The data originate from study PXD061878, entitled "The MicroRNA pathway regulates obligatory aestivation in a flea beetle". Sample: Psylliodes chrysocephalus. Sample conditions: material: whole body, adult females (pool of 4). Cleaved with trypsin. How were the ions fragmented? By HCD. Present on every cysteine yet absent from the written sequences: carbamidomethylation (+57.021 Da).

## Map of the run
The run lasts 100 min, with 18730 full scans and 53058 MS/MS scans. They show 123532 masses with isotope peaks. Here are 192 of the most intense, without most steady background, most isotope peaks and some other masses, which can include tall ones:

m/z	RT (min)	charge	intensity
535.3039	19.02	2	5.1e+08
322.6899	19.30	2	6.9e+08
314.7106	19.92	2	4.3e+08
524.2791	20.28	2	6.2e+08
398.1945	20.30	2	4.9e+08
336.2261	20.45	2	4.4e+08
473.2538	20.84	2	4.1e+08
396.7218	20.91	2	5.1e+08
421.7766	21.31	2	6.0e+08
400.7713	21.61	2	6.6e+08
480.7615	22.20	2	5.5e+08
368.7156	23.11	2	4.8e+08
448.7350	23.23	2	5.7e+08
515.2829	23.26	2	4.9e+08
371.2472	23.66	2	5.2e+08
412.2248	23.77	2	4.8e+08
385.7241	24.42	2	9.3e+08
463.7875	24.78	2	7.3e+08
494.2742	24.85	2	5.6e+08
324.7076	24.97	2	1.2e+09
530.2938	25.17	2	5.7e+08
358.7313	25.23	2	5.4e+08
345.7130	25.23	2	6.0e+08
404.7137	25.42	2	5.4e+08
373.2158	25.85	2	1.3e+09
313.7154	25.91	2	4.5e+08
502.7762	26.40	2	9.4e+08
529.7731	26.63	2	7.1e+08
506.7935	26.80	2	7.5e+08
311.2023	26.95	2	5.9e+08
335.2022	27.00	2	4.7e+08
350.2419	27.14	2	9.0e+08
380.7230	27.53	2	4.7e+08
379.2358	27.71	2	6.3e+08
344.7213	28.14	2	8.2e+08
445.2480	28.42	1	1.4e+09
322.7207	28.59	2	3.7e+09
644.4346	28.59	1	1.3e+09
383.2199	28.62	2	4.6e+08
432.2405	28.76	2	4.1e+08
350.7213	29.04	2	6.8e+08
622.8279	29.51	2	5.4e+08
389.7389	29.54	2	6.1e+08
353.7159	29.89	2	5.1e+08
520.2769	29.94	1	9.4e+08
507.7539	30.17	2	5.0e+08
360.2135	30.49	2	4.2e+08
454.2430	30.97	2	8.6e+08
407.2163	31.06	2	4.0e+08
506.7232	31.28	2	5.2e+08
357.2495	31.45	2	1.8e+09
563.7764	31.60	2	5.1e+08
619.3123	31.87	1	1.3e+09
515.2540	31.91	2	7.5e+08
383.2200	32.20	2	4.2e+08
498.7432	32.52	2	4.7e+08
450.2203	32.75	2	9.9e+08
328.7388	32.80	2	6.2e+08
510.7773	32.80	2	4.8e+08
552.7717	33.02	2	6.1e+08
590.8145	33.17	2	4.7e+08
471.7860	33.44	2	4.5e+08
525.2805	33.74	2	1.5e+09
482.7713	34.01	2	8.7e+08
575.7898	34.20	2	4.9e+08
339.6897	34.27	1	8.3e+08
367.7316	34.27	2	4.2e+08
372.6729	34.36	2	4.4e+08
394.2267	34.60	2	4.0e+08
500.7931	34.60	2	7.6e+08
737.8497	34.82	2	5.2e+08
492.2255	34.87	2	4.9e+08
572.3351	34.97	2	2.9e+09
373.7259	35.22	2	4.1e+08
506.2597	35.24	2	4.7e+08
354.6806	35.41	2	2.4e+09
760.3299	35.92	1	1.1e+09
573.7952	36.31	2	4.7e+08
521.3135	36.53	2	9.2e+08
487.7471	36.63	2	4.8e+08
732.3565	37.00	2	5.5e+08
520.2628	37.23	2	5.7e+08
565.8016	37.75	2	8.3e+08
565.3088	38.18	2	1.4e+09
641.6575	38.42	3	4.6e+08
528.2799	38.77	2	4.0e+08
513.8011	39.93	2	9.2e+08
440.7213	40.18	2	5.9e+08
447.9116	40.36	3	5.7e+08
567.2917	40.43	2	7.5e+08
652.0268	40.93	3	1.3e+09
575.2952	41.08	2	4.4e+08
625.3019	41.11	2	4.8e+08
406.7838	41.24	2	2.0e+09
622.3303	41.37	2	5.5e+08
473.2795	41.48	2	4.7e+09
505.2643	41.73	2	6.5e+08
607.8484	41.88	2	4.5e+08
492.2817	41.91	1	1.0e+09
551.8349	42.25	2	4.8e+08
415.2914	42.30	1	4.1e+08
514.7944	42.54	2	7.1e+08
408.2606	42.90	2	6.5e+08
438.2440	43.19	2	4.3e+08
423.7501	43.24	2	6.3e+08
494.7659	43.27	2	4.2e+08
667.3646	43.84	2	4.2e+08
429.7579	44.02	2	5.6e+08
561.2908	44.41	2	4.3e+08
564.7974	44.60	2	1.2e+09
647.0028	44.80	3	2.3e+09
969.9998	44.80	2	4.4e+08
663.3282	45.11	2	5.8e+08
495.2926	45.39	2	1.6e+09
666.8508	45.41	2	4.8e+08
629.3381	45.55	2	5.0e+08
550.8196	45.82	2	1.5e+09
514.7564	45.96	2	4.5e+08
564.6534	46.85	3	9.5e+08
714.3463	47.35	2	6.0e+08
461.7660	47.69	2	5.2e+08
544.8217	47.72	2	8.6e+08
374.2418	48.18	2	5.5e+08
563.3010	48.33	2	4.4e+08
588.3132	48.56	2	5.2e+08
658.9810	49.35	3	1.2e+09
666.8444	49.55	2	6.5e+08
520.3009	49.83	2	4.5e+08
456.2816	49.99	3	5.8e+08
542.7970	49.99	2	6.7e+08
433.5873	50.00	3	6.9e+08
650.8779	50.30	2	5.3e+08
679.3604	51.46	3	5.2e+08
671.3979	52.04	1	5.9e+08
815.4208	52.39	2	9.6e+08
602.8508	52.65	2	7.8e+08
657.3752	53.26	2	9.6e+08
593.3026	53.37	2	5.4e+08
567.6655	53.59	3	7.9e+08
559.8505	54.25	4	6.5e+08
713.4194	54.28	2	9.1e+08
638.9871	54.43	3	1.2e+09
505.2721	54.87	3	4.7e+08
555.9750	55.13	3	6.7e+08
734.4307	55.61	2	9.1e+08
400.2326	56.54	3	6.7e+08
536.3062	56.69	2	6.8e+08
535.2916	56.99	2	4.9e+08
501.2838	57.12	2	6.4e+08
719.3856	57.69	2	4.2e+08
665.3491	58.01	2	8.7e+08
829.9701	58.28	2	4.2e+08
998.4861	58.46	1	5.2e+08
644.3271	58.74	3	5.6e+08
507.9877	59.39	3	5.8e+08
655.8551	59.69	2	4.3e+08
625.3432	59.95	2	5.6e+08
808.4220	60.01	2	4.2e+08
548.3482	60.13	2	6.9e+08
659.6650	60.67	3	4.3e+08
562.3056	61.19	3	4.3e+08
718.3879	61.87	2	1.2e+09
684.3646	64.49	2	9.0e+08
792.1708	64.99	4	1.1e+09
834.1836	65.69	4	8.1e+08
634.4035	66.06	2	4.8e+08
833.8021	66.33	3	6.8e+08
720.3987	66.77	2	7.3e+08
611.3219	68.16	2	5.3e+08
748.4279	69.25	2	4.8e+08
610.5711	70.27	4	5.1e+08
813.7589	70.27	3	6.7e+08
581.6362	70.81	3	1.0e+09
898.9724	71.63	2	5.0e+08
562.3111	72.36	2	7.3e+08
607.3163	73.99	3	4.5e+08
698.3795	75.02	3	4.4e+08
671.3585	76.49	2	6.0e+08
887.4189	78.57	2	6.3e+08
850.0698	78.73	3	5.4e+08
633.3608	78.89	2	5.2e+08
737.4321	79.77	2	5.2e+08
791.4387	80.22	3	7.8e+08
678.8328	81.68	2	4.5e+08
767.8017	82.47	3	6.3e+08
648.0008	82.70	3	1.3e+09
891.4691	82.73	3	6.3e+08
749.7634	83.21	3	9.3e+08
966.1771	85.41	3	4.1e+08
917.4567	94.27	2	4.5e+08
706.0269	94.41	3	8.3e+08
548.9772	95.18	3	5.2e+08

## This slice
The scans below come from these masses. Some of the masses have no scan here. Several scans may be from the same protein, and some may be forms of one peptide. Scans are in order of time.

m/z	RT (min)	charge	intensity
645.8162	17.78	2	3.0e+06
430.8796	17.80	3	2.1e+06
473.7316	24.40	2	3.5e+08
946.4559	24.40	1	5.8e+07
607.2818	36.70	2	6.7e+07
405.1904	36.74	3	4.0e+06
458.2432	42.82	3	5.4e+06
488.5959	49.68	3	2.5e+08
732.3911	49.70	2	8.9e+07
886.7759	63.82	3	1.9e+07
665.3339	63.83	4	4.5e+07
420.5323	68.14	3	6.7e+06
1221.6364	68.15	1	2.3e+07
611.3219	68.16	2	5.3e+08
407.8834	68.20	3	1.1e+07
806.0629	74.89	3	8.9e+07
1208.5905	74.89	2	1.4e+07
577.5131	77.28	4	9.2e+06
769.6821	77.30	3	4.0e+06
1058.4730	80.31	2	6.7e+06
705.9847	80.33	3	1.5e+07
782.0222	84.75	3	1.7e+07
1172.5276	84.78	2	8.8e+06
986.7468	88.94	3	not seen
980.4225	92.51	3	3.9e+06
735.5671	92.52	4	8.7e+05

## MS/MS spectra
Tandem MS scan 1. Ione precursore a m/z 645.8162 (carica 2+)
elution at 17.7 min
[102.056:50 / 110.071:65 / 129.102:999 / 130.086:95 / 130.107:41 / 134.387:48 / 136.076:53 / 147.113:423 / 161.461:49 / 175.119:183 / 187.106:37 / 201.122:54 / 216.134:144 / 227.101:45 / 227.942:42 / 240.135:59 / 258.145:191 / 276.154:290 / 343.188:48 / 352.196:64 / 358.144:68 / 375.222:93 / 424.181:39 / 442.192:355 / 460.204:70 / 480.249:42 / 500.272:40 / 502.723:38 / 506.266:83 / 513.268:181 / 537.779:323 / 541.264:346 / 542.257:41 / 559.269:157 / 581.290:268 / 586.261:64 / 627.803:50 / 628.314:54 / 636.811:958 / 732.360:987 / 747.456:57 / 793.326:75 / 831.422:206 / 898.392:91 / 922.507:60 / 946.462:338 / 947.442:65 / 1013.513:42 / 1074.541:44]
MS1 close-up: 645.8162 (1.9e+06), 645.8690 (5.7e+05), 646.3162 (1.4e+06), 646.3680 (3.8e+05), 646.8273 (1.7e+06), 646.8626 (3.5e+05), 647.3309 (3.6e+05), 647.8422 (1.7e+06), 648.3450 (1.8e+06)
Assignments:
102.056: a(1)
129.102: y(1)-H2O
130.086: y(1)-NH3
130.107: y(1)-H2O M+1
147.113: y(1)
216.134: internal SK
227.101: internal PE
258.145: y(2)-H2O
276.154: y(2)
358.144: internal PEM
375.222: y(3)
442.192: b(4)-H2O
460.204: b(4)
506.266: y(4)
537.779: y(9)++
541.264: b(5)-H2O
559.269: b(5)
581.290: y(10)++
636.811: precursor-H2O++
732.360: y(6)
831.422: y(7)
898.392: b(8)-H2O
946.462: y(8)
1074.541: y(9)
Possible identities: {"ESKDVPEMVEK": "99%"}

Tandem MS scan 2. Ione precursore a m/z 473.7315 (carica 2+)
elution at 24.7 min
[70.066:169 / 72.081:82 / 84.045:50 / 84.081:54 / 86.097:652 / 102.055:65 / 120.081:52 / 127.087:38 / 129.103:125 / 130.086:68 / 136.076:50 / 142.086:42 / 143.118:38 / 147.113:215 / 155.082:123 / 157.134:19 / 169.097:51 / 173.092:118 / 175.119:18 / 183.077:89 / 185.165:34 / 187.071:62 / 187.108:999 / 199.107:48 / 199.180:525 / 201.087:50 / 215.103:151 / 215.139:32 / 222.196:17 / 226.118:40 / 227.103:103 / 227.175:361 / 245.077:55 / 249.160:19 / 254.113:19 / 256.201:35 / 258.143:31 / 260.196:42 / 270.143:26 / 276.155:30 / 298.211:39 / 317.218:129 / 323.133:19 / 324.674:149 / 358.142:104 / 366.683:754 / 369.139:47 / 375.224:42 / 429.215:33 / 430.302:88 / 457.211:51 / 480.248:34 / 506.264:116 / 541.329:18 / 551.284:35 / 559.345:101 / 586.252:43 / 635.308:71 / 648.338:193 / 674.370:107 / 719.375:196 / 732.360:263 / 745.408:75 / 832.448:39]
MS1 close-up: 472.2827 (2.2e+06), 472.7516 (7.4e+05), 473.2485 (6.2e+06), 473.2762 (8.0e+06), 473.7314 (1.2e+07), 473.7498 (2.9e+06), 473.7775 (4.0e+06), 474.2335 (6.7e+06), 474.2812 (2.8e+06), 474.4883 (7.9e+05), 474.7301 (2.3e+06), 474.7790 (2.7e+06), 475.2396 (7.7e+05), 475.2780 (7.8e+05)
Compared with scan 1, the neutral mass is about 344.17 Da lighter. Shared peaks include scan 1's y(1), y(2), y(3), y(4) and y(6). Moved by the same mass: that scan's b(5) to 215.103 (b(2) here).
Assignments:
70.066: imm(P)
72.081: imm(V)
84.045: imm(E-H2O)
84.081: imm(K-NH3)
102.055: imm(E)
129.103: y(1)-H2O
130.086: y(1)-NH3
147.113: y(1)
187.108: a(2)
215.103: b(2)
258.143: y(2)-H2O
276.155: y(2)
358.142: internal PEM
366.683: y(6)++
375.224: y(3)
457.211: internal VPEM
506.264: y(4)
586.252: internal PEMVE
635.308: y(5)
732.360: y(6)
Possible identities: {"DVPEMVEK": "99%"}

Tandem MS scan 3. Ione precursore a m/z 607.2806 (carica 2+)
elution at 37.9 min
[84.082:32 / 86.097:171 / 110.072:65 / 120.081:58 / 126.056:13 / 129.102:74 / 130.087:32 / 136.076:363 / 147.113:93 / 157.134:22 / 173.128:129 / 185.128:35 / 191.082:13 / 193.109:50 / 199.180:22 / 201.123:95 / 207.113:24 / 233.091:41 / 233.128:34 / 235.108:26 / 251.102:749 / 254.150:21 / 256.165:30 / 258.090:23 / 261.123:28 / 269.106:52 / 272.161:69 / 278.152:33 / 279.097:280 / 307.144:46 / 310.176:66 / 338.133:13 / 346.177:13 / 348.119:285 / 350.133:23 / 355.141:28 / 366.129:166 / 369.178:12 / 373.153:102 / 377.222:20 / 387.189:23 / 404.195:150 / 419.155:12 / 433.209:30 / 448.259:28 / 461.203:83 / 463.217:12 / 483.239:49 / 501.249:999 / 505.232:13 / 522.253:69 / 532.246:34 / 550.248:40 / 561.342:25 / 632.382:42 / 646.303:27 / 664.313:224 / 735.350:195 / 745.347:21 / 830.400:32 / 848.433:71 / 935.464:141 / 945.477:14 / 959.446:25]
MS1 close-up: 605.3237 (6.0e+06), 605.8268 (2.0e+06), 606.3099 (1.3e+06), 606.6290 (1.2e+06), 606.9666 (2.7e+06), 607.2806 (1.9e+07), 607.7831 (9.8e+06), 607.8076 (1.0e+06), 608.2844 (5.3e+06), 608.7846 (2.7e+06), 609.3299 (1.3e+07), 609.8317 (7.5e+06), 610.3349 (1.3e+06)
Assignments:
84.082: imm(K-NH3)
86.097: imm(L/I)
129.102: y(1)-H2O
130.087: y(1)-NH3
136.076: imm(Y)
147.113: y(1)
157.134: internal LA-CO
173.128: internal SL-CO
185.128: internal LA
201.123: internal SL
207.113: internal AY-CO
233.128: internal YP-CO
235.108: internal AY
251.102: a(2)
254.150: internal SLA-H2O
258.090: internal PC
261.123: internal YP
272.161: internal SLA
279.097: b(2)
307.144: y(2)
338.133: a(3)
348.119: b(3)-H2O
355.141: internal PPC
366.129: b(3)
404.195: y(3)
461.203: b(4)-H2O
483.239: y(4)-H2O
501.249: y(4)
522.253: a(5)
550.248: b(5)
664.313: y(5)
735.350: y(6)
848.433: y(7)
935.464: y(8)
Possible identities: {"DYSLAYPPCK": "99%"}

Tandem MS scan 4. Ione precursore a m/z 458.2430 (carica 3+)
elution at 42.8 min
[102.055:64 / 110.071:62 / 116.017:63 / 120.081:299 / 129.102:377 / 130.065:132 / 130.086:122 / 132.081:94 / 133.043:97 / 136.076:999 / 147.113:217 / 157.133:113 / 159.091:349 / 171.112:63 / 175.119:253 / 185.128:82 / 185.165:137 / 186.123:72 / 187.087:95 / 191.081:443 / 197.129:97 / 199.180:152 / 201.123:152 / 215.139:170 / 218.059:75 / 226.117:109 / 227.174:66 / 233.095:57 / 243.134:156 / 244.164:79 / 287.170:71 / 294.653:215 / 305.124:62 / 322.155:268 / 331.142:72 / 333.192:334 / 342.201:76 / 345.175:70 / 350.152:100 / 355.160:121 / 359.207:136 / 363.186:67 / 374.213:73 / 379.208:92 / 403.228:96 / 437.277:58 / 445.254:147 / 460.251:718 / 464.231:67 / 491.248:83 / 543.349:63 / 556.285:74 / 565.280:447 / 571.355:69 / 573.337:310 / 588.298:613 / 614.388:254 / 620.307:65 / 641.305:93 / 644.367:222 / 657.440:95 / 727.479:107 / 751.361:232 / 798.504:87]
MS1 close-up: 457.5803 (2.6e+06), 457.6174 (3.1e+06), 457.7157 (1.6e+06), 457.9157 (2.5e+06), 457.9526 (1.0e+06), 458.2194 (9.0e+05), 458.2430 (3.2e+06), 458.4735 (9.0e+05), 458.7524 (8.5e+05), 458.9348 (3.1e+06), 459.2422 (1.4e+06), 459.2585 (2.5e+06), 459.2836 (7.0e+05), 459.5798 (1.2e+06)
Assignments:
102.055: a(1)
129.102: y(1)-H2O
130.086: y(1)-NH3
133.043: imm(C(cam))
147.113: y(1)
215.139: a(2)
243.134: b(2)
294.653: y(5)++
342.201: b(3)
345.175: y(3)-H2O
363.186: y(3)
437.277: b(4)-H2O
491.248: y(4)
588.298: y(5)
Possible identities: {"ELVIGCLPQESK": "99%"}

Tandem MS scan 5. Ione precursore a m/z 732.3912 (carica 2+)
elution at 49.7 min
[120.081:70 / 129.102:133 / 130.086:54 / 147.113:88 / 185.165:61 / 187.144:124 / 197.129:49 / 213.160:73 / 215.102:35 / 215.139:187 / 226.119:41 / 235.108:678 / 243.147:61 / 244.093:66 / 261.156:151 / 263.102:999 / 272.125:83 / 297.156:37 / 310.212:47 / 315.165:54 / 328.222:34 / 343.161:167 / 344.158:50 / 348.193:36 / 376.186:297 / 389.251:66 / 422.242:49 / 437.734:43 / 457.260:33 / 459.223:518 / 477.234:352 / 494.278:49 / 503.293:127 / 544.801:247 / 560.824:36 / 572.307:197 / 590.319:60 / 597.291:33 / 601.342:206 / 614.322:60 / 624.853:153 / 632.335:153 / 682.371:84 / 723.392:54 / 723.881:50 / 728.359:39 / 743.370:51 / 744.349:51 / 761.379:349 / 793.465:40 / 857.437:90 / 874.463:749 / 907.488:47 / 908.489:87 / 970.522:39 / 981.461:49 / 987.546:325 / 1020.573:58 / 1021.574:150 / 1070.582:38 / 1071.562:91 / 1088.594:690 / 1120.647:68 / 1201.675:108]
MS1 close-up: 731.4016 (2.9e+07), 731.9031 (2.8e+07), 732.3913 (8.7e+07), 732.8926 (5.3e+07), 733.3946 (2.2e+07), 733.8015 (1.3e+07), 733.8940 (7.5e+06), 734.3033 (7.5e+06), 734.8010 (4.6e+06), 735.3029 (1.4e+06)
Assignments:
120.081: imm(F)
129.102: y(1)-H2O
130.086: y(1)-NH3
147.113: y(1)
187.144: internal IT-CO
197.129: internal IT-H2O
215.139: internal IT
235.108: a(2)
243.147: y(2)-H2O
244.093: internal EN
261.156: y(2)
263.102: b(2)
310.212: internal ITI-H2O
328.222: internal ITI
348.193: a(3)
376.186: b(3)
389.251: y(3)
437.734: y(7)++
459.223: b(4)-H2O
477.234: b(4)
494.278: y(8)++
503.293: y(4)
544.801: y(9)++
572.307: b(5)-H2O
590.319: b(5)
601.342: y(10)++
614.322: y(5)-H2O
632.335: y(5)
723.392: precursor-H2O++
723.881: precursor-NH3++
743.370: y(6)-H2O
744.349: y(6)-NH3
761.379: y(6)
857.437: y(7)-NH3
874.463: y(7)
970.522: y(8)-NH3
987.546: y(8)
1070.582: y(9)-H2O
1071.562: y(9)-NH3
1088.594: y(9)
1201.675: y(10)
Possible identities: {"DFITILEENKNK": "99%"}

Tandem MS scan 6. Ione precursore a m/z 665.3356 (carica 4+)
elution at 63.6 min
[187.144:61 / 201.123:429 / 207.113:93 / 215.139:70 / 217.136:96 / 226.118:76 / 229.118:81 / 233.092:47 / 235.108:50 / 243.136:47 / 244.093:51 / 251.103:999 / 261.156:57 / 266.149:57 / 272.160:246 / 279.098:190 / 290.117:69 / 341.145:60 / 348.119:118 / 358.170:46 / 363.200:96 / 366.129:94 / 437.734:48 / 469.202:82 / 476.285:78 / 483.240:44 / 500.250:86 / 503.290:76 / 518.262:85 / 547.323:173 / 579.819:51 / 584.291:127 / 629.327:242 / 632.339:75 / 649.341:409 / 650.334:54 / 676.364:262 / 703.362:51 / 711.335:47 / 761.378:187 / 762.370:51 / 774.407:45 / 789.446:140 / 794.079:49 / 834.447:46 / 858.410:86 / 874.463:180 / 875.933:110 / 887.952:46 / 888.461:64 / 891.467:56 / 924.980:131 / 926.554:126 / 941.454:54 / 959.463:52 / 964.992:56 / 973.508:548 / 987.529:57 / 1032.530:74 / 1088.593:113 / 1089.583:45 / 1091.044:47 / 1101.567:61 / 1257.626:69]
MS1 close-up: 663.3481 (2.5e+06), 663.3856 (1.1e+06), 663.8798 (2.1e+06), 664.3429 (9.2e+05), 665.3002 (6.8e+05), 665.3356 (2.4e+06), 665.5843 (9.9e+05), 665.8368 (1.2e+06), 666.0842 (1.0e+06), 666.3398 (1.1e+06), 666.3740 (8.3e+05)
Relative to scan 5, the neutral mass is about 1194.55 Da heavier. The peaks in common include that scan's y(2), y(4), y(5), y(6), y(7), y(7)++ and y(9).
Assignments:
187.144: internal IT-CO
201.123: internal SL
207.113: internal AY-CO
215.139: internal IT
235.108: internal AY
243.136: internal LE
244.093: internal EN
251.103: a(2)
261.156: y(2)
272.160: internal SLA
279.098: b(2)
348.119: b(3)-H2O
366.129: b(3)
437.734: y(7)++
483.240: internal PPCK
503.290: y(4)
632.339: y(5)
649.341: y(16)+++
761.378: y(6)
794.079: y(20)+++
874.463: y(7)
924.980: y(15)++
964.992: y(16)-NH3++
973.508: y(16)++
1088.593: y(9)
Possible identities: {"DYSLAYPPCKDFITILEENKNK": "99%"}

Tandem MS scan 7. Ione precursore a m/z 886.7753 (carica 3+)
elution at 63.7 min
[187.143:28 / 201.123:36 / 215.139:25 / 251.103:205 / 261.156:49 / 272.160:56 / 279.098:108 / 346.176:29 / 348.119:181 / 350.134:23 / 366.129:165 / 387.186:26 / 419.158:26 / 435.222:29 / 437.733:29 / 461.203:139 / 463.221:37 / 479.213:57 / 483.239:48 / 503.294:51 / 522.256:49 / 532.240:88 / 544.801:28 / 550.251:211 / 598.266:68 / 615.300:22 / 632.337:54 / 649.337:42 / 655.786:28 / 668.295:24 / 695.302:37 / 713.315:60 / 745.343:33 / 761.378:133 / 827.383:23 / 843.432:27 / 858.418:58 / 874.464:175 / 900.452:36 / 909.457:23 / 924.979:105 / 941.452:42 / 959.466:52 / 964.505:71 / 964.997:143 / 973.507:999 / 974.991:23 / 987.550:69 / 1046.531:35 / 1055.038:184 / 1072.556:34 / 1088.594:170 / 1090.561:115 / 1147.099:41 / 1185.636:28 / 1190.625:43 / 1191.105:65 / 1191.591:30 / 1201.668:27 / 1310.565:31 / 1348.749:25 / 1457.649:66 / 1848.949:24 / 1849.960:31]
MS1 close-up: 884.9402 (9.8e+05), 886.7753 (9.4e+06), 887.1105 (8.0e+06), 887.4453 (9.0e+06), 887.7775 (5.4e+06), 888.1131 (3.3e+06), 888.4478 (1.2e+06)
The same neutral mass as scan 6, in a different charge state and at about the same time. The peaks in common include that scan's y(4), y(5), y(6), y(7), y(7)++, y(9), y(15)++ and y(16)++.
Assignments:
187.143: internal IT-CO
201.123: internal SL
215.139: internal IT
251.103: a(2)
261.156: y(2)
272.160: internal SLA
279.098: b(2)
348.119: b(3)-H2O
366.129: b(3)
435.222: internal YSLA
437.733: y(7)++
461.203: b(4)-H2O
479.213: b(4)
483.239: internal PPCK
503.294: y(4)
522.256: a(5)
532.240: b(5)-H2O
544.801: y(9)++
550.251: b(5)
598.266: internal PPCKD
632.337: y(5)
655.786: b(11)++
695.302: b(6)-H2O
713.315: b(6)
761.378: y(6)
827.383: b(14)-H2O++
874.464: y(7)
924.979: y(15)++
964.505: y(16)-H2O++
964.997: y(16)-NH3++
973.507: y(16)++
987.550: y(8)
1046.531: y(17)-NH3++
1055.038: y(17)++
1088.594: y(9)
1090.561: y(18)++
1147.099: y(19)++
1190.625: y(20)++
1201.668: y(10)
1310.565: b(11)
1348.749: y(11)
1457.649: b(12)
1848.949: y(15)
1849.960: y(15) M+1
Possible identities: {"DYSLAYPPCKDFITILEENKNK": "99%"}

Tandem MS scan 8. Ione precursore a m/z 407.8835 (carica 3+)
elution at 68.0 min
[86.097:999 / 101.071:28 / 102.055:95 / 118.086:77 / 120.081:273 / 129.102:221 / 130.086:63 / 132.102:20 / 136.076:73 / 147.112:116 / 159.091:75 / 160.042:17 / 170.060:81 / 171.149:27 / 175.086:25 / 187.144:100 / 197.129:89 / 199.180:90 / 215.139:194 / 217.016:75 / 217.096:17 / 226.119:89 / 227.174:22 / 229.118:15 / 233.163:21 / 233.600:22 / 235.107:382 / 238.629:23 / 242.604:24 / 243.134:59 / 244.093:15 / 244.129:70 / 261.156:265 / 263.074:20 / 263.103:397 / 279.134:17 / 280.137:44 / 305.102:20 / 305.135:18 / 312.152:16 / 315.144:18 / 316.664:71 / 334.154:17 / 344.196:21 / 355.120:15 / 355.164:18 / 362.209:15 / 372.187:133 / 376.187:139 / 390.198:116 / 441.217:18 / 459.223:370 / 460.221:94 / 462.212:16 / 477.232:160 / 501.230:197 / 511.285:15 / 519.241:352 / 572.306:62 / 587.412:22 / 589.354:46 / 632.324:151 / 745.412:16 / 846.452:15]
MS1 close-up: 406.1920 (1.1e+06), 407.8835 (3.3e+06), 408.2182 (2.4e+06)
Relative to scan 5, this peptide measures about 242.14 Da lighter. Shared peaks include scan 5's b(2), b(3), b(4), y(1) and y(2). Moved by the same mass, divided by the ion's charge: scan 5's y(5) to 390.198 (y(3) here), y(6) to 519.241 (y(4) here), y(7) to 632.324 (y(5) here), y(7)++ to 316.664 (y(5)++ here), y(8) to 745.412 (y(6) here).
Assignments:
86.097: imm(L/I)
102.055: imm(E)
120.081: imm(F)
129.102: y(1)-H2O
130.086: y(1)-NH3
147.112: y(1)
187.144: internal IT-CO
197.129: internal IT-H2O
199.180: internal IL-CO
215.139: internal IT
227.174: internal IL
235.107: a(2)
243.134: internal LE
244.093: internal EN
244.129: y(2)-NH3
261.156: y(2)
263.103: b(2)
316.664: y(5)++
344.196: internal FIT-H2O
362.209: internal FIT
372.187: y(3)-H2O
376.187: b(3)
390.198: y(3)
459.223: b(4)-H2O
477.232: b(4)
501.230: y(4)-H2O
519.241: y(4)
572.306: b(5)-H2O
632.324: y(5)
745.412: y(6)
846.452: y(7)
Possible identities: {"DFITILEENK": "99%"}

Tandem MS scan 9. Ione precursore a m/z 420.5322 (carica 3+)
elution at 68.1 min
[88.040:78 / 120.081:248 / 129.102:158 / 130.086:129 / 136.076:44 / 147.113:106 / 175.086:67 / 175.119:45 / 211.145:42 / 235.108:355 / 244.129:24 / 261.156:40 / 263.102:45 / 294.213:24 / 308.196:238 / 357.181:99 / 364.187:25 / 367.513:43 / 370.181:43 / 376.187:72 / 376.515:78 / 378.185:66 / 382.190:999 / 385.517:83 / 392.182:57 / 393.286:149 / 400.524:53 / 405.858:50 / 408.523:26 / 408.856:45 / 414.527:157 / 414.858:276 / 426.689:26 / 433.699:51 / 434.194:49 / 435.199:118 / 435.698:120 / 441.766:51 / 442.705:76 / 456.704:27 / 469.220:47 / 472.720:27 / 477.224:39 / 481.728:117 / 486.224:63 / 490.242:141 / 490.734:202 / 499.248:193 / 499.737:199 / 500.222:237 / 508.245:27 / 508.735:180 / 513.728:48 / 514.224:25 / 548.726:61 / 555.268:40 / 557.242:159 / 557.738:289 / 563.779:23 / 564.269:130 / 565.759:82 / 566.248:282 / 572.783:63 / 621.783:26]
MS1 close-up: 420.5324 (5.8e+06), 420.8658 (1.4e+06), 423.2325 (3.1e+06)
Compared with scan 8, the neutral mass is about 37.95 Da heavier. Shared peaks include scan 8's b(2), b(3), y(1) and y(2).
Assignments:
88.040: a(1)
120.081: imm(F)
129.102: y(1)-H2O
130.086: y(1)-NH3
147.113: y(1)
235.108: a(2)
244.129: y(2)-NH3
261.156: y(2)
263.102: b(2)
376.187: b(3)
382.190: y(9)+++
392.182: y(6)++
414.527: precursor-H2O+++
414.858: precursor-NH3+++
433.699: y(7)-H2O++
434.194: y(7)-NH3++
442.705: y(7)++
490.242: y(8)-H2O++
490.734: y(8)-NH3++
499.248: y(8)++
563.779: y(9)-H2O++
564.269: y(9)-NH3++
572.783: y(9)++
Possible identities: {"DFITILEENK with a calcium ion in place of two protons (+37.947 Da) (unlocalised)": "90%"}

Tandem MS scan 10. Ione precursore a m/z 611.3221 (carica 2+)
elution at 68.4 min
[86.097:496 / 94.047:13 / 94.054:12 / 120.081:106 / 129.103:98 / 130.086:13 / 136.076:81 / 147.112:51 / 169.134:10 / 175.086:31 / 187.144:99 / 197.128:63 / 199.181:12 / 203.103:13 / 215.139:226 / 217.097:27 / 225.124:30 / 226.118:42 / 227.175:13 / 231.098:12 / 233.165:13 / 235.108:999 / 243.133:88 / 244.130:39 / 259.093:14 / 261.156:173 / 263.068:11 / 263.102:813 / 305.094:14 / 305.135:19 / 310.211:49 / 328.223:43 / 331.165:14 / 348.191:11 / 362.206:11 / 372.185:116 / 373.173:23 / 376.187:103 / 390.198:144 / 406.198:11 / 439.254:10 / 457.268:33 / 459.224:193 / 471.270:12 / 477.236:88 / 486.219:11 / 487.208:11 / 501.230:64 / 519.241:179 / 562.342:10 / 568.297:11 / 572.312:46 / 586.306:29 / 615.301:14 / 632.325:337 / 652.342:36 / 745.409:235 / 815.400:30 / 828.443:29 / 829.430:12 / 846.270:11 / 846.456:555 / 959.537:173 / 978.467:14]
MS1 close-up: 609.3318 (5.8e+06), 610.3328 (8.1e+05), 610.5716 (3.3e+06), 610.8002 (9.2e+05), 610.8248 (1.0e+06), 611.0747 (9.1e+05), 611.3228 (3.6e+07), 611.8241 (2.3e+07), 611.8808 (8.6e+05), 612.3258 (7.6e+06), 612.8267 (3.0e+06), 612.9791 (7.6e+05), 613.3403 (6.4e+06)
The same neutral mass as scan 8, in a different charge state and at about the same time. Recurring here: scan 8's b(4), y(1), y(2), y(3), y(4), y(5), y(6) and y(7).
Assignments:
86.097: imm(L/I)
120.081: imm(F)
129.103: y(1)-H2O
130.086: y(1)-NH3
147.112: y(1)
187.144: internal IT-CO
197.128: internal IT-H2O
199.181: internal IL-CO
215.139: internal IT
225.124: internal LE-H2O
227.175: internal IL
231.098: internal EE-CO
235.108: a(2)
243.133: internal LE
244.130: y(2)-NH3
259.093: internal EE
261.156: y(2)
263.102: b(2)
310.211: internal ITI-H2O
328.223: internal ITI
348.191: a(3)
362.206: internal FIT
372.185: y(3)-H2O
373.173: y(3)-NH3
376.187: b(3)
390.198: y(3)
457.268: internal TILE
459.224: b(4)-H2O
471.270: y(8)-H2O++
477.236: b(4)
486.219: internal LEEN
501.230: y(4)-H2O
519.241: y(4)
572.312: b(5)-H2O
615.301: y(5)-NH3
632.325: y(5)
745.409: y(6)
828.443: y(7)-H2O
829.430: y(7)-NH3
846.456: y(7)
959.537: y(8)
Possible identities: {"DFITILEENK": "99%"}

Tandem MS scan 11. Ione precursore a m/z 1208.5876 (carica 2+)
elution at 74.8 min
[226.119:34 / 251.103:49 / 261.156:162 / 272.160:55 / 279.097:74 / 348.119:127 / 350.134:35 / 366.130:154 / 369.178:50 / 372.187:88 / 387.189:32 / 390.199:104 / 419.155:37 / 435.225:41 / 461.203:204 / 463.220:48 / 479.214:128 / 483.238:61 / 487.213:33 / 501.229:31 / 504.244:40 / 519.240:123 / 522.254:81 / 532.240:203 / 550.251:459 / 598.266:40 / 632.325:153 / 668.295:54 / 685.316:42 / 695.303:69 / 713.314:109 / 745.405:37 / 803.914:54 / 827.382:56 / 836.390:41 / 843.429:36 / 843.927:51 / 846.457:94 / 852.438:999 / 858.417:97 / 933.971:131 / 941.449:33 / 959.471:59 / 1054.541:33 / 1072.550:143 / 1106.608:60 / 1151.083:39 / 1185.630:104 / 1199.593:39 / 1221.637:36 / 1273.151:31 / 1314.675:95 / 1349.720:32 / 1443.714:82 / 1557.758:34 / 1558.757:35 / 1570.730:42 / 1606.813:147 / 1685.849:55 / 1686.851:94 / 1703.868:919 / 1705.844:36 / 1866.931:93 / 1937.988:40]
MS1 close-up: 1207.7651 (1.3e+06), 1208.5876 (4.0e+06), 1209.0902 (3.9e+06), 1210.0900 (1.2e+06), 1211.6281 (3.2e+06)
Against scan 7, the neutral mass is about 242.14 Da lighter. Shared peaks include scan 7's b(2), b(3), b(4), b(5), b(6) and y(2). Moved by the same mass: scan 7's y(5) to 390.199 (y(3) here), y(6) to 519.240 (y(4) here), y(7) to 632.325 (y(5) here), y(8) to 745.405 (y(6) here), y(9) to 846.457 (y(7) here).
Assignments:
251.103: a(2)
261.156: y(2)
272.160: internal SLA
279.097: b(2)
348.119: b(3)-H2O
366.130: b(3)
372.187: y(3)-H2O
390.199: y(3)
435.225: internal YSLA
461.203: b(4)-H2O
479.214: b(4)
483.238: internal PPCK
501.229: y(4)-H2O
519.240: y(4)
522.254: a(5)
532.240: b(5)-H2O
550.251: b(5)
598.266: internal PPCKD
632.325: y(5)
685.316: a(6)
695.303: b(6)-H2O
713.314: b(6)
745.405: y(6)
803.914: y(13)++
827.382: b(14)-H2O++
836.390: b(14)++
843.429: y(14)-H2O++
843.927: y(14)-NH3++
846.457: y(7)
852.438: y(14)++
933.971: y(15)++
1106.608: y(9)
1151.083: y(19)++
1199.593: precursor-H2O++
1221.637: y(10)
1349.720: y(11)
1570.730: b(13)
1606.813: y(13)
1685.849: y(14)-H2O
1686.851: y(14)-NH3
1703.868: y(14)
1866.931: y(15)
Possible identities: {"DYSLAYPPCKDFITILEENK": "99%"}

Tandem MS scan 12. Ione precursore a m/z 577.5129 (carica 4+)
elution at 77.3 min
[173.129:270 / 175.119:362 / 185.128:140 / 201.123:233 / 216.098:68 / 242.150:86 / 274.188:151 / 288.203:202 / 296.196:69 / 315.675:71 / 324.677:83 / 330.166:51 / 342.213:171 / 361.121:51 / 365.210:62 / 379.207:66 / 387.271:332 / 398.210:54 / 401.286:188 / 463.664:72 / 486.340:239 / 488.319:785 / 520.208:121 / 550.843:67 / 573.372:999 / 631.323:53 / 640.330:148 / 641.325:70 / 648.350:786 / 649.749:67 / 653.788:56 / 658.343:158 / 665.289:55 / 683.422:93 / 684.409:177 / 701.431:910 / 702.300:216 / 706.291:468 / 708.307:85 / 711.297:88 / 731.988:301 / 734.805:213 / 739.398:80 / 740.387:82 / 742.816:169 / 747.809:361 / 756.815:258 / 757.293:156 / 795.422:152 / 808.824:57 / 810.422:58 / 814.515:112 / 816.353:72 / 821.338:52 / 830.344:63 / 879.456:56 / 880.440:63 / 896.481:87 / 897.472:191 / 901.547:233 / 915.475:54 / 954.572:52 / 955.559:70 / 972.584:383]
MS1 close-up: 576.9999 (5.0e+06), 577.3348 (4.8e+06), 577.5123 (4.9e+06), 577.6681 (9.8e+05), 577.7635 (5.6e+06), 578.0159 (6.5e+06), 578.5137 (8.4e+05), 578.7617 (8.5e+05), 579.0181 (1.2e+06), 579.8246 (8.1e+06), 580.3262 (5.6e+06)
Assignments:
175.119: y(1)
185.128: b(2)
288.203: y(2)
315.675: y(5)-H2O++
324.677: y(5)++
398.210: y(6)++
401.286: y(3)
488.319: y(4)
631.323: y(5)-NH3
648.350: y(5)
702.300: b(6)
711.297: y(12)++
795.422: y(6)
896.481: y(7)
Possible identities: {"IAECVEAIDIGSDTFCSLIR, carrying a calcium ion in place of two protons (+37.947 Da) at an undetermined site": "90%"}

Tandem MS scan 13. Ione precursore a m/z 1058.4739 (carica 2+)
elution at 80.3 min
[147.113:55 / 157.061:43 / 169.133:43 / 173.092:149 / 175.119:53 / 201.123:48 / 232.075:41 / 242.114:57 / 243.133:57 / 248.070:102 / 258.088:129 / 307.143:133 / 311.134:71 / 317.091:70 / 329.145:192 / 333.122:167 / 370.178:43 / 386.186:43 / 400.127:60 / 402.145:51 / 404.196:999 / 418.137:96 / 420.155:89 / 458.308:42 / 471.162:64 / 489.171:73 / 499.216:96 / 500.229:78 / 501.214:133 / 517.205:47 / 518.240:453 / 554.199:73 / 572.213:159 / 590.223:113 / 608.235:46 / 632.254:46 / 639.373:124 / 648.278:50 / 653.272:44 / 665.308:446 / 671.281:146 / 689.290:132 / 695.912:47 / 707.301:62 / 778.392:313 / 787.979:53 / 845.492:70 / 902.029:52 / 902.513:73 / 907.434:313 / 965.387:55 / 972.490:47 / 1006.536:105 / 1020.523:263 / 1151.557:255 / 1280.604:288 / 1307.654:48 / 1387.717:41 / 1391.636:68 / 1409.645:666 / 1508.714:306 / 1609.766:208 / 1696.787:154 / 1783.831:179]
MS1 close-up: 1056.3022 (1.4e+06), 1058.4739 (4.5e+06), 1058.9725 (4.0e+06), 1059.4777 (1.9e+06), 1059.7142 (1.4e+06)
Assignments:
147.113: y(1)
173.092: b(2)
201.123: internal TV
232.075: internal AC
243.133: internal LE
248.070: internal CS
258.088: internal PC
307.143: y(2)
333.122: b(3)
386.186: y(3)-H2O
402.145: b(4)-H2O
404.196: y(3)
420.155: b(4)
489.171: b(5)-H2O
500.229: y(4)-H2O
501.214: y(4)-NH3
518.240: y(4)
590.223: b(6)-H2O
608.235: b(6)
648.278: y(5)-NH3
665.308: y(5)
689.290: b(7)-H2O
707.301: b(7)
778.392: y(6)
907.434: y(7)
965.387: b(9)
1020.523: y(8)
1151.557: y(9)
1280.604: y(10)
1391.636: y(11)-H2O
1409.645: y(11)
1508.714: y(12)
1609.766: y(13)
1696.787: y(14)
1783.831: y(15)
Possible identities: {"TACSSTVEEMLEIFNPCK": "99%"}

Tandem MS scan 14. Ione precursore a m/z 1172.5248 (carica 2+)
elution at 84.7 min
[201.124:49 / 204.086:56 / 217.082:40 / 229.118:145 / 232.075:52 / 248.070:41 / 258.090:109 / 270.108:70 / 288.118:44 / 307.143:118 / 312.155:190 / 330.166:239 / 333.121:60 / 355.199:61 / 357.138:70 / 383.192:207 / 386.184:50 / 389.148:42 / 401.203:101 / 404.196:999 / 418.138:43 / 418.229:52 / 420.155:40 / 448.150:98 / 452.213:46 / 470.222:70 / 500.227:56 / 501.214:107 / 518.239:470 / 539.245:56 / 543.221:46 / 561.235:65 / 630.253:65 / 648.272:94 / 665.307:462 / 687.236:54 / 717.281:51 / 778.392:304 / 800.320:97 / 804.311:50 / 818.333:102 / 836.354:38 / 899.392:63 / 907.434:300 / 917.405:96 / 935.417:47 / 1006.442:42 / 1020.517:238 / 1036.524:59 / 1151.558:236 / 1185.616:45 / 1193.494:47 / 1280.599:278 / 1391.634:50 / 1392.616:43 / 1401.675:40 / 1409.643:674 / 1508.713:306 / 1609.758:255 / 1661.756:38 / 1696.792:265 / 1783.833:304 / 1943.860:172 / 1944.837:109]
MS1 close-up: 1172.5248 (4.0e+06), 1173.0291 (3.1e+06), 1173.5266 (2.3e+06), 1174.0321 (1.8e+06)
Relative to scan 13, this peptide measures about 228.10 Da heavier. The peaks in common include that scan's y(8), y(9), y(10), y(11), y(12), y(13), y(14) and y(15). Moved by the same mass: that scan's b(2) to 401.203 (b(4) here), b(3) to 561.235 (b(5) here), b(4) to 648.272 (b(6) here), b(7) to 935.417 (b(9) here), b(9) to 1193.494 (b(11) here).
Assignments:
201.124: a(2)
217.082: internal DT
229.118: b(2)
232.075: internal AC
248.070: internal CS
258.090: internal PC
270.108: internal DTA-H2O
288.118: internal DTA
307.143: y(2)
312.155: b(3)-H2O
330.166: b(3)
333.121: internal TAC
383.192: b(4)-H2O
386.184: y(3)-H2O
401.203: b(4)
404.196: y(3)
420.155: internal TACS
448.150: internal DTAC
500.227: y(4)-H2O
501.214: y(4)-NH3
518.239: y(4)
543.221: b(5)-H2O
561.235: b(5)
630.253: b(6)-H2O
648.272: b(6)
665.307: y(5)
717.281: b(7)-H2O
778.392: y(6)
818.333: b(8)-H2O
907.434: y(7)
917.405: b(9)-H2O
935.417: b(9)
1020.517: y(8)
1151.558: y(9)
1193.494: b(11)
1280.599: y(10)
1391.634: y(11)-H2O
1392.616: y(11)-NH3
1409.643: y(11)
1508.713: y(12)
1609.758: y(13)
1696.792: y(14)
1783.833: y(15)
1943.860: y(16)
Possible identities: {"IDTACSSTVEEMLEIFNPCK": "99%"}

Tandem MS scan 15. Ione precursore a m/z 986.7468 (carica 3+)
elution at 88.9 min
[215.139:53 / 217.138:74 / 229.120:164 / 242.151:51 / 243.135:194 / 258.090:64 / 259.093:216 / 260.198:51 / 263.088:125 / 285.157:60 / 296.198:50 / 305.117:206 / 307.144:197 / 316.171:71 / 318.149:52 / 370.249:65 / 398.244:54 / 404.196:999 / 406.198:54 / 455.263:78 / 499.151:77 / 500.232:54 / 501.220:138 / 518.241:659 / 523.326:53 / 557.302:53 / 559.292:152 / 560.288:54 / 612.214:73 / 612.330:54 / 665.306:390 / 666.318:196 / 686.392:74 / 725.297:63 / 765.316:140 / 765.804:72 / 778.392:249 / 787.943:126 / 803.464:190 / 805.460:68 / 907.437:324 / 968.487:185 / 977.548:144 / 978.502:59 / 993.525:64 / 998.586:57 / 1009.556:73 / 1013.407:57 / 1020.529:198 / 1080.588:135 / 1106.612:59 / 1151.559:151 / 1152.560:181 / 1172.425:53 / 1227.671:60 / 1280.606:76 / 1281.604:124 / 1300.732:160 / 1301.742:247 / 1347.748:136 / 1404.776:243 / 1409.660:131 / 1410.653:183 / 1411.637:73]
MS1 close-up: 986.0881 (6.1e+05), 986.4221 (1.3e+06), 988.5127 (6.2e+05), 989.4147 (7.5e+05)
Assignments:
215.139: internal LE-CO
229.120: internal ID
243.135: internal LE
258.090: internal PC
259.093: internal EE
263.088: b(2)
307.144: y(2)
404.196: y(3)
500.232: y(4)-H2O
501.220: y(4)-NH3
518.241: y(4)
665.306: y(5)
725.297: b(6)
778.392: y(6)
907.437: y(7)
1020.529: y(8)
1151.559: y(9)
1152.560: y(9) M+1
1172.425: b(10)
1280.606: y(10)
1281.604: y(10) M+1
1409.660: y(11)
1410.653: y(11) M+1
Possible identities: {"MMMAM[Oxidation]IDTACSSTVEEMLEIFNPCK isolated at M+3": "55%", "MMM[Oxidation]AMIDTACSSTVEEMLEIFNPCK isolated at M+3": "30%"}
The site of the modification is ambiguous.

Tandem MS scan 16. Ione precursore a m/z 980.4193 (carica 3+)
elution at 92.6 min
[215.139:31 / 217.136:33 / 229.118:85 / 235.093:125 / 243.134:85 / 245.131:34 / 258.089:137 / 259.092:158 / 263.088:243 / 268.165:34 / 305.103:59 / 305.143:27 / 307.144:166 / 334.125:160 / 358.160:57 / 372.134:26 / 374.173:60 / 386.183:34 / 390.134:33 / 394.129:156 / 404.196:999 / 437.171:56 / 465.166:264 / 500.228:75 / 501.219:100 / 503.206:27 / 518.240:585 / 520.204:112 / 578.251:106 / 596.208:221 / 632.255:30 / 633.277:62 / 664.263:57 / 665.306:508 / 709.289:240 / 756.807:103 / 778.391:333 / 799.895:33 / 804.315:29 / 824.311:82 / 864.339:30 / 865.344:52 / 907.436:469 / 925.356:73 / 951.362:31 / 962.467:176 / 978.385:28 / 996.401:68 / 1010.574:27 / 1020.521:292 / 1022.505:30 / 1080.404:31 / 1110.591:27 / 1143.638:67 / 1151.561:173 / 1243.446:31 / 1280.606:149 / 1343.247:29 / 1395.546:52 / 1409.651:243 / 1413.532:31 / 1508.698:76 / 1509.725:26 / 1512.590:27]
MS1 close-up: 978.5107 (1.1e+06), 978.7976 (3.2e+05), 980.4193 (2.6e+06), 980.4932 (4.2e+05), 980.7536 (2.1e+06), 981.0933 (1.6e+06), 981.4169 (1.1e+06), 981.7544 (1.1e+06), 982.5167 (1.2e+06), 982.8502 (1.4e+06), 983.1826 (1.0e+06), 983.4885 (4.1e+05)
Against scan 14, the neutral mass is about 595.20 Da heavier. Shared peaks include scan 14's y(5), y(6), y(7), y(8), y(9), y(10), y(11) and y(12). Moved by the same mass: that scan's b(2) to 824.311 (b(7) here), b(3) to 925.356 (b(8) here), b(4) to 996.401 (b(9) here).
Assignments:
215.139: internal LE-CO
217.136: internal MI-CO
229.118: internal ID
235.093: a(2)
243.134: internal LE
245.131: internal MI
258.089: internal PC
259.092: internal EE
263.088: b(2)
307.144: y(2)
334.125: internal MMA
358.160: internal VEE
372.134: internal NPC
374.173: internal EML
386.183: y(3)-H2O
390.134: internal EEM
394.129: b(3)
404.196: y(3)
437.171: a(4)
465.166: b(4)
500.228: y(4)-H2O
501.219: y(4)-NH3
518.240: y(4)
596.208: b(5)
665.306: y(5)
709.289: b(6)
778.391: y(6)
824.311: b(7)
907.436: y(7)
925.356: b(8)
978.385: b(9)-H2O
996.401: b(9)
1020.521: y(8)
1151.561: y(9)
1280.606: y(10)
1409.651: y(11)
1413.532: b(13)-H2O
1508.698: y(12)
1512.590: b(14)-H2O
Possible identities: {"MMMAMIDTACSSTVEEMLEIFNPCK": "99%"}

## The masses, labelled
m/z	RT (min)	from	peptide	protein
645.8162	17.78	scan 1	ESKDVPEMVEK	Uncharacterized protein (A0A9P0CHA6)
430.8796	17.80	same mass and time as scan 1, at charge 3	ESKDVPEMVEK	Uncharacterized protein (A0A9P0CHA6)
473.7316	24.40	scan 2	DVPEMVEK	Uncharacterized protein (A0A9P0CHA6)
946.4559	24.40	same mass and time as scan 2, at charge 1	DVPEMVEK	Uncharacterized protein (A0A9P0CHA6)
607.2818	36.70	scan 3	DYSLAYPPCK	Uncharacterized protein (A0A9P0CHA6)
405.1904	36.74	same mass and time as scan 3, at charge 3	DYSLAYPPCK	Uncharacterized protein (A0A9P0CHA6)
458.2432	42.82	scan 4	ELVIGCLPQESK	Uncharacterized protein (A0A9P0CHA6)
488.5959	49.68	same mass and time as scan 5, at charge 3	DFITILEENKNK	Uncharacterized protein (A0A9P0CHA6)
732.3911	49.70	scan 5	DFITILEENKNK	Uncharacterized protein (A0A9P0CHA6)
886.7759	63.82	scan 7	DYSLAYPPCKDFITILEENKNK	Uncharacterized protein (A0A9P0CHA6)
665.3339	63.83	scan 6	DYSLAYPPCKDFITILEENKNK	Uncharacterized protein (A0A9P0CHA6)
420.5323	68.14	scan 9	DFITILEENK with a calcium ion in place of two protons (+37.947 Da); the site is not settled	Uncharacterized protein (A0A9P0CHA6)
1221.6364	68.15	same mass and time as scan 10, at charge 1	DFITILEENK	Uncharacterized protein (A0A9P0CHA6)
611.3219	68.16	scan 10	DFITILEENK	Uncharacterized protein (A0A9P0CHA6)
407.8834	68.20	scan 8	DFITILEENK	Uncharacterized protein (A0A9P0CHA6)
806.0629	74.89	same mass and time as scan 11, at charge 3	DYSLAYPPCKDFITILEENK	Uncharacterized protein (A0A9P0CHA6)
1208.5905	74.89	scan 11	DYSLAYPPCKDFITILEENK	Uncharacterized protein (A0A9P0CHA6)
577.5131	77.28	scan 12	IAECVEAIDIGSDTFCSLIR + a calcium ion in place of two protons (+37.947 Da) (site open)	Uncharacterized protein (A0A9P0CHA6)
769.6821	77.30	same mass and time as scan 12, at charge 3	IAECVEAIDIGSDTFCSLIR and a calcium ion in place of two protons (+37.947 Da), position not fixed by the fragments	Uncharacterized protein (A0A9P0CHA6)
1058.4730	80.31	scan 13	TACSSTVEEMLEIFNPCK	Uncharacterized protein (A0A9P0CHA6)
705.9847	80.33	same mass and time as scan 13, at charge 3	TACSSTVEEMLEIFNPCK	Uncharacterized protein (A0A9P0CHA6)
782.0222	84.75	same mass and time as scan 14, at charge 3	IDTACSSTVEEMLEIFNPCK	Uncharacterized protein (A0A9P0CHA6)
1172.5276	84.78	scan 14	IDTACSSTVEEMLEIFNPCK	Uncharacterized protein (A0A9P0CHA6)
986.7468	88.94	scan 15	MMMAM[Oxidation]IDTACSSTVEEMLEIFNPCK isolated at M+3 (site uncertain)	Uncharacterized protein (A0A9P0CHA6)
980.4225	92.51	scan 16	MMMAMIDTACSSTVEEMLEIFNPCK	Uncharacterized protein (A0A9P0CHA6)
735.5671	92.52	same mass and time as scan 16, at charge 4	MMMAMIDTACSSTVEEMLEIFNPCK	Uncharacterized protein (A0A9P0CHA6)

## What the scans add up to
- Scans 1, 2, 3, 4, 5, 6, 7, 8, 9, 10, 11, 12, 13, 14, 15 and 16: 12 peptides of Uncharacterized protein (PSYICH_LOCUS2493, A0A9P0CHA6). These scans cover residues 75-94, 106-150 and 154-175 of its 227 residues.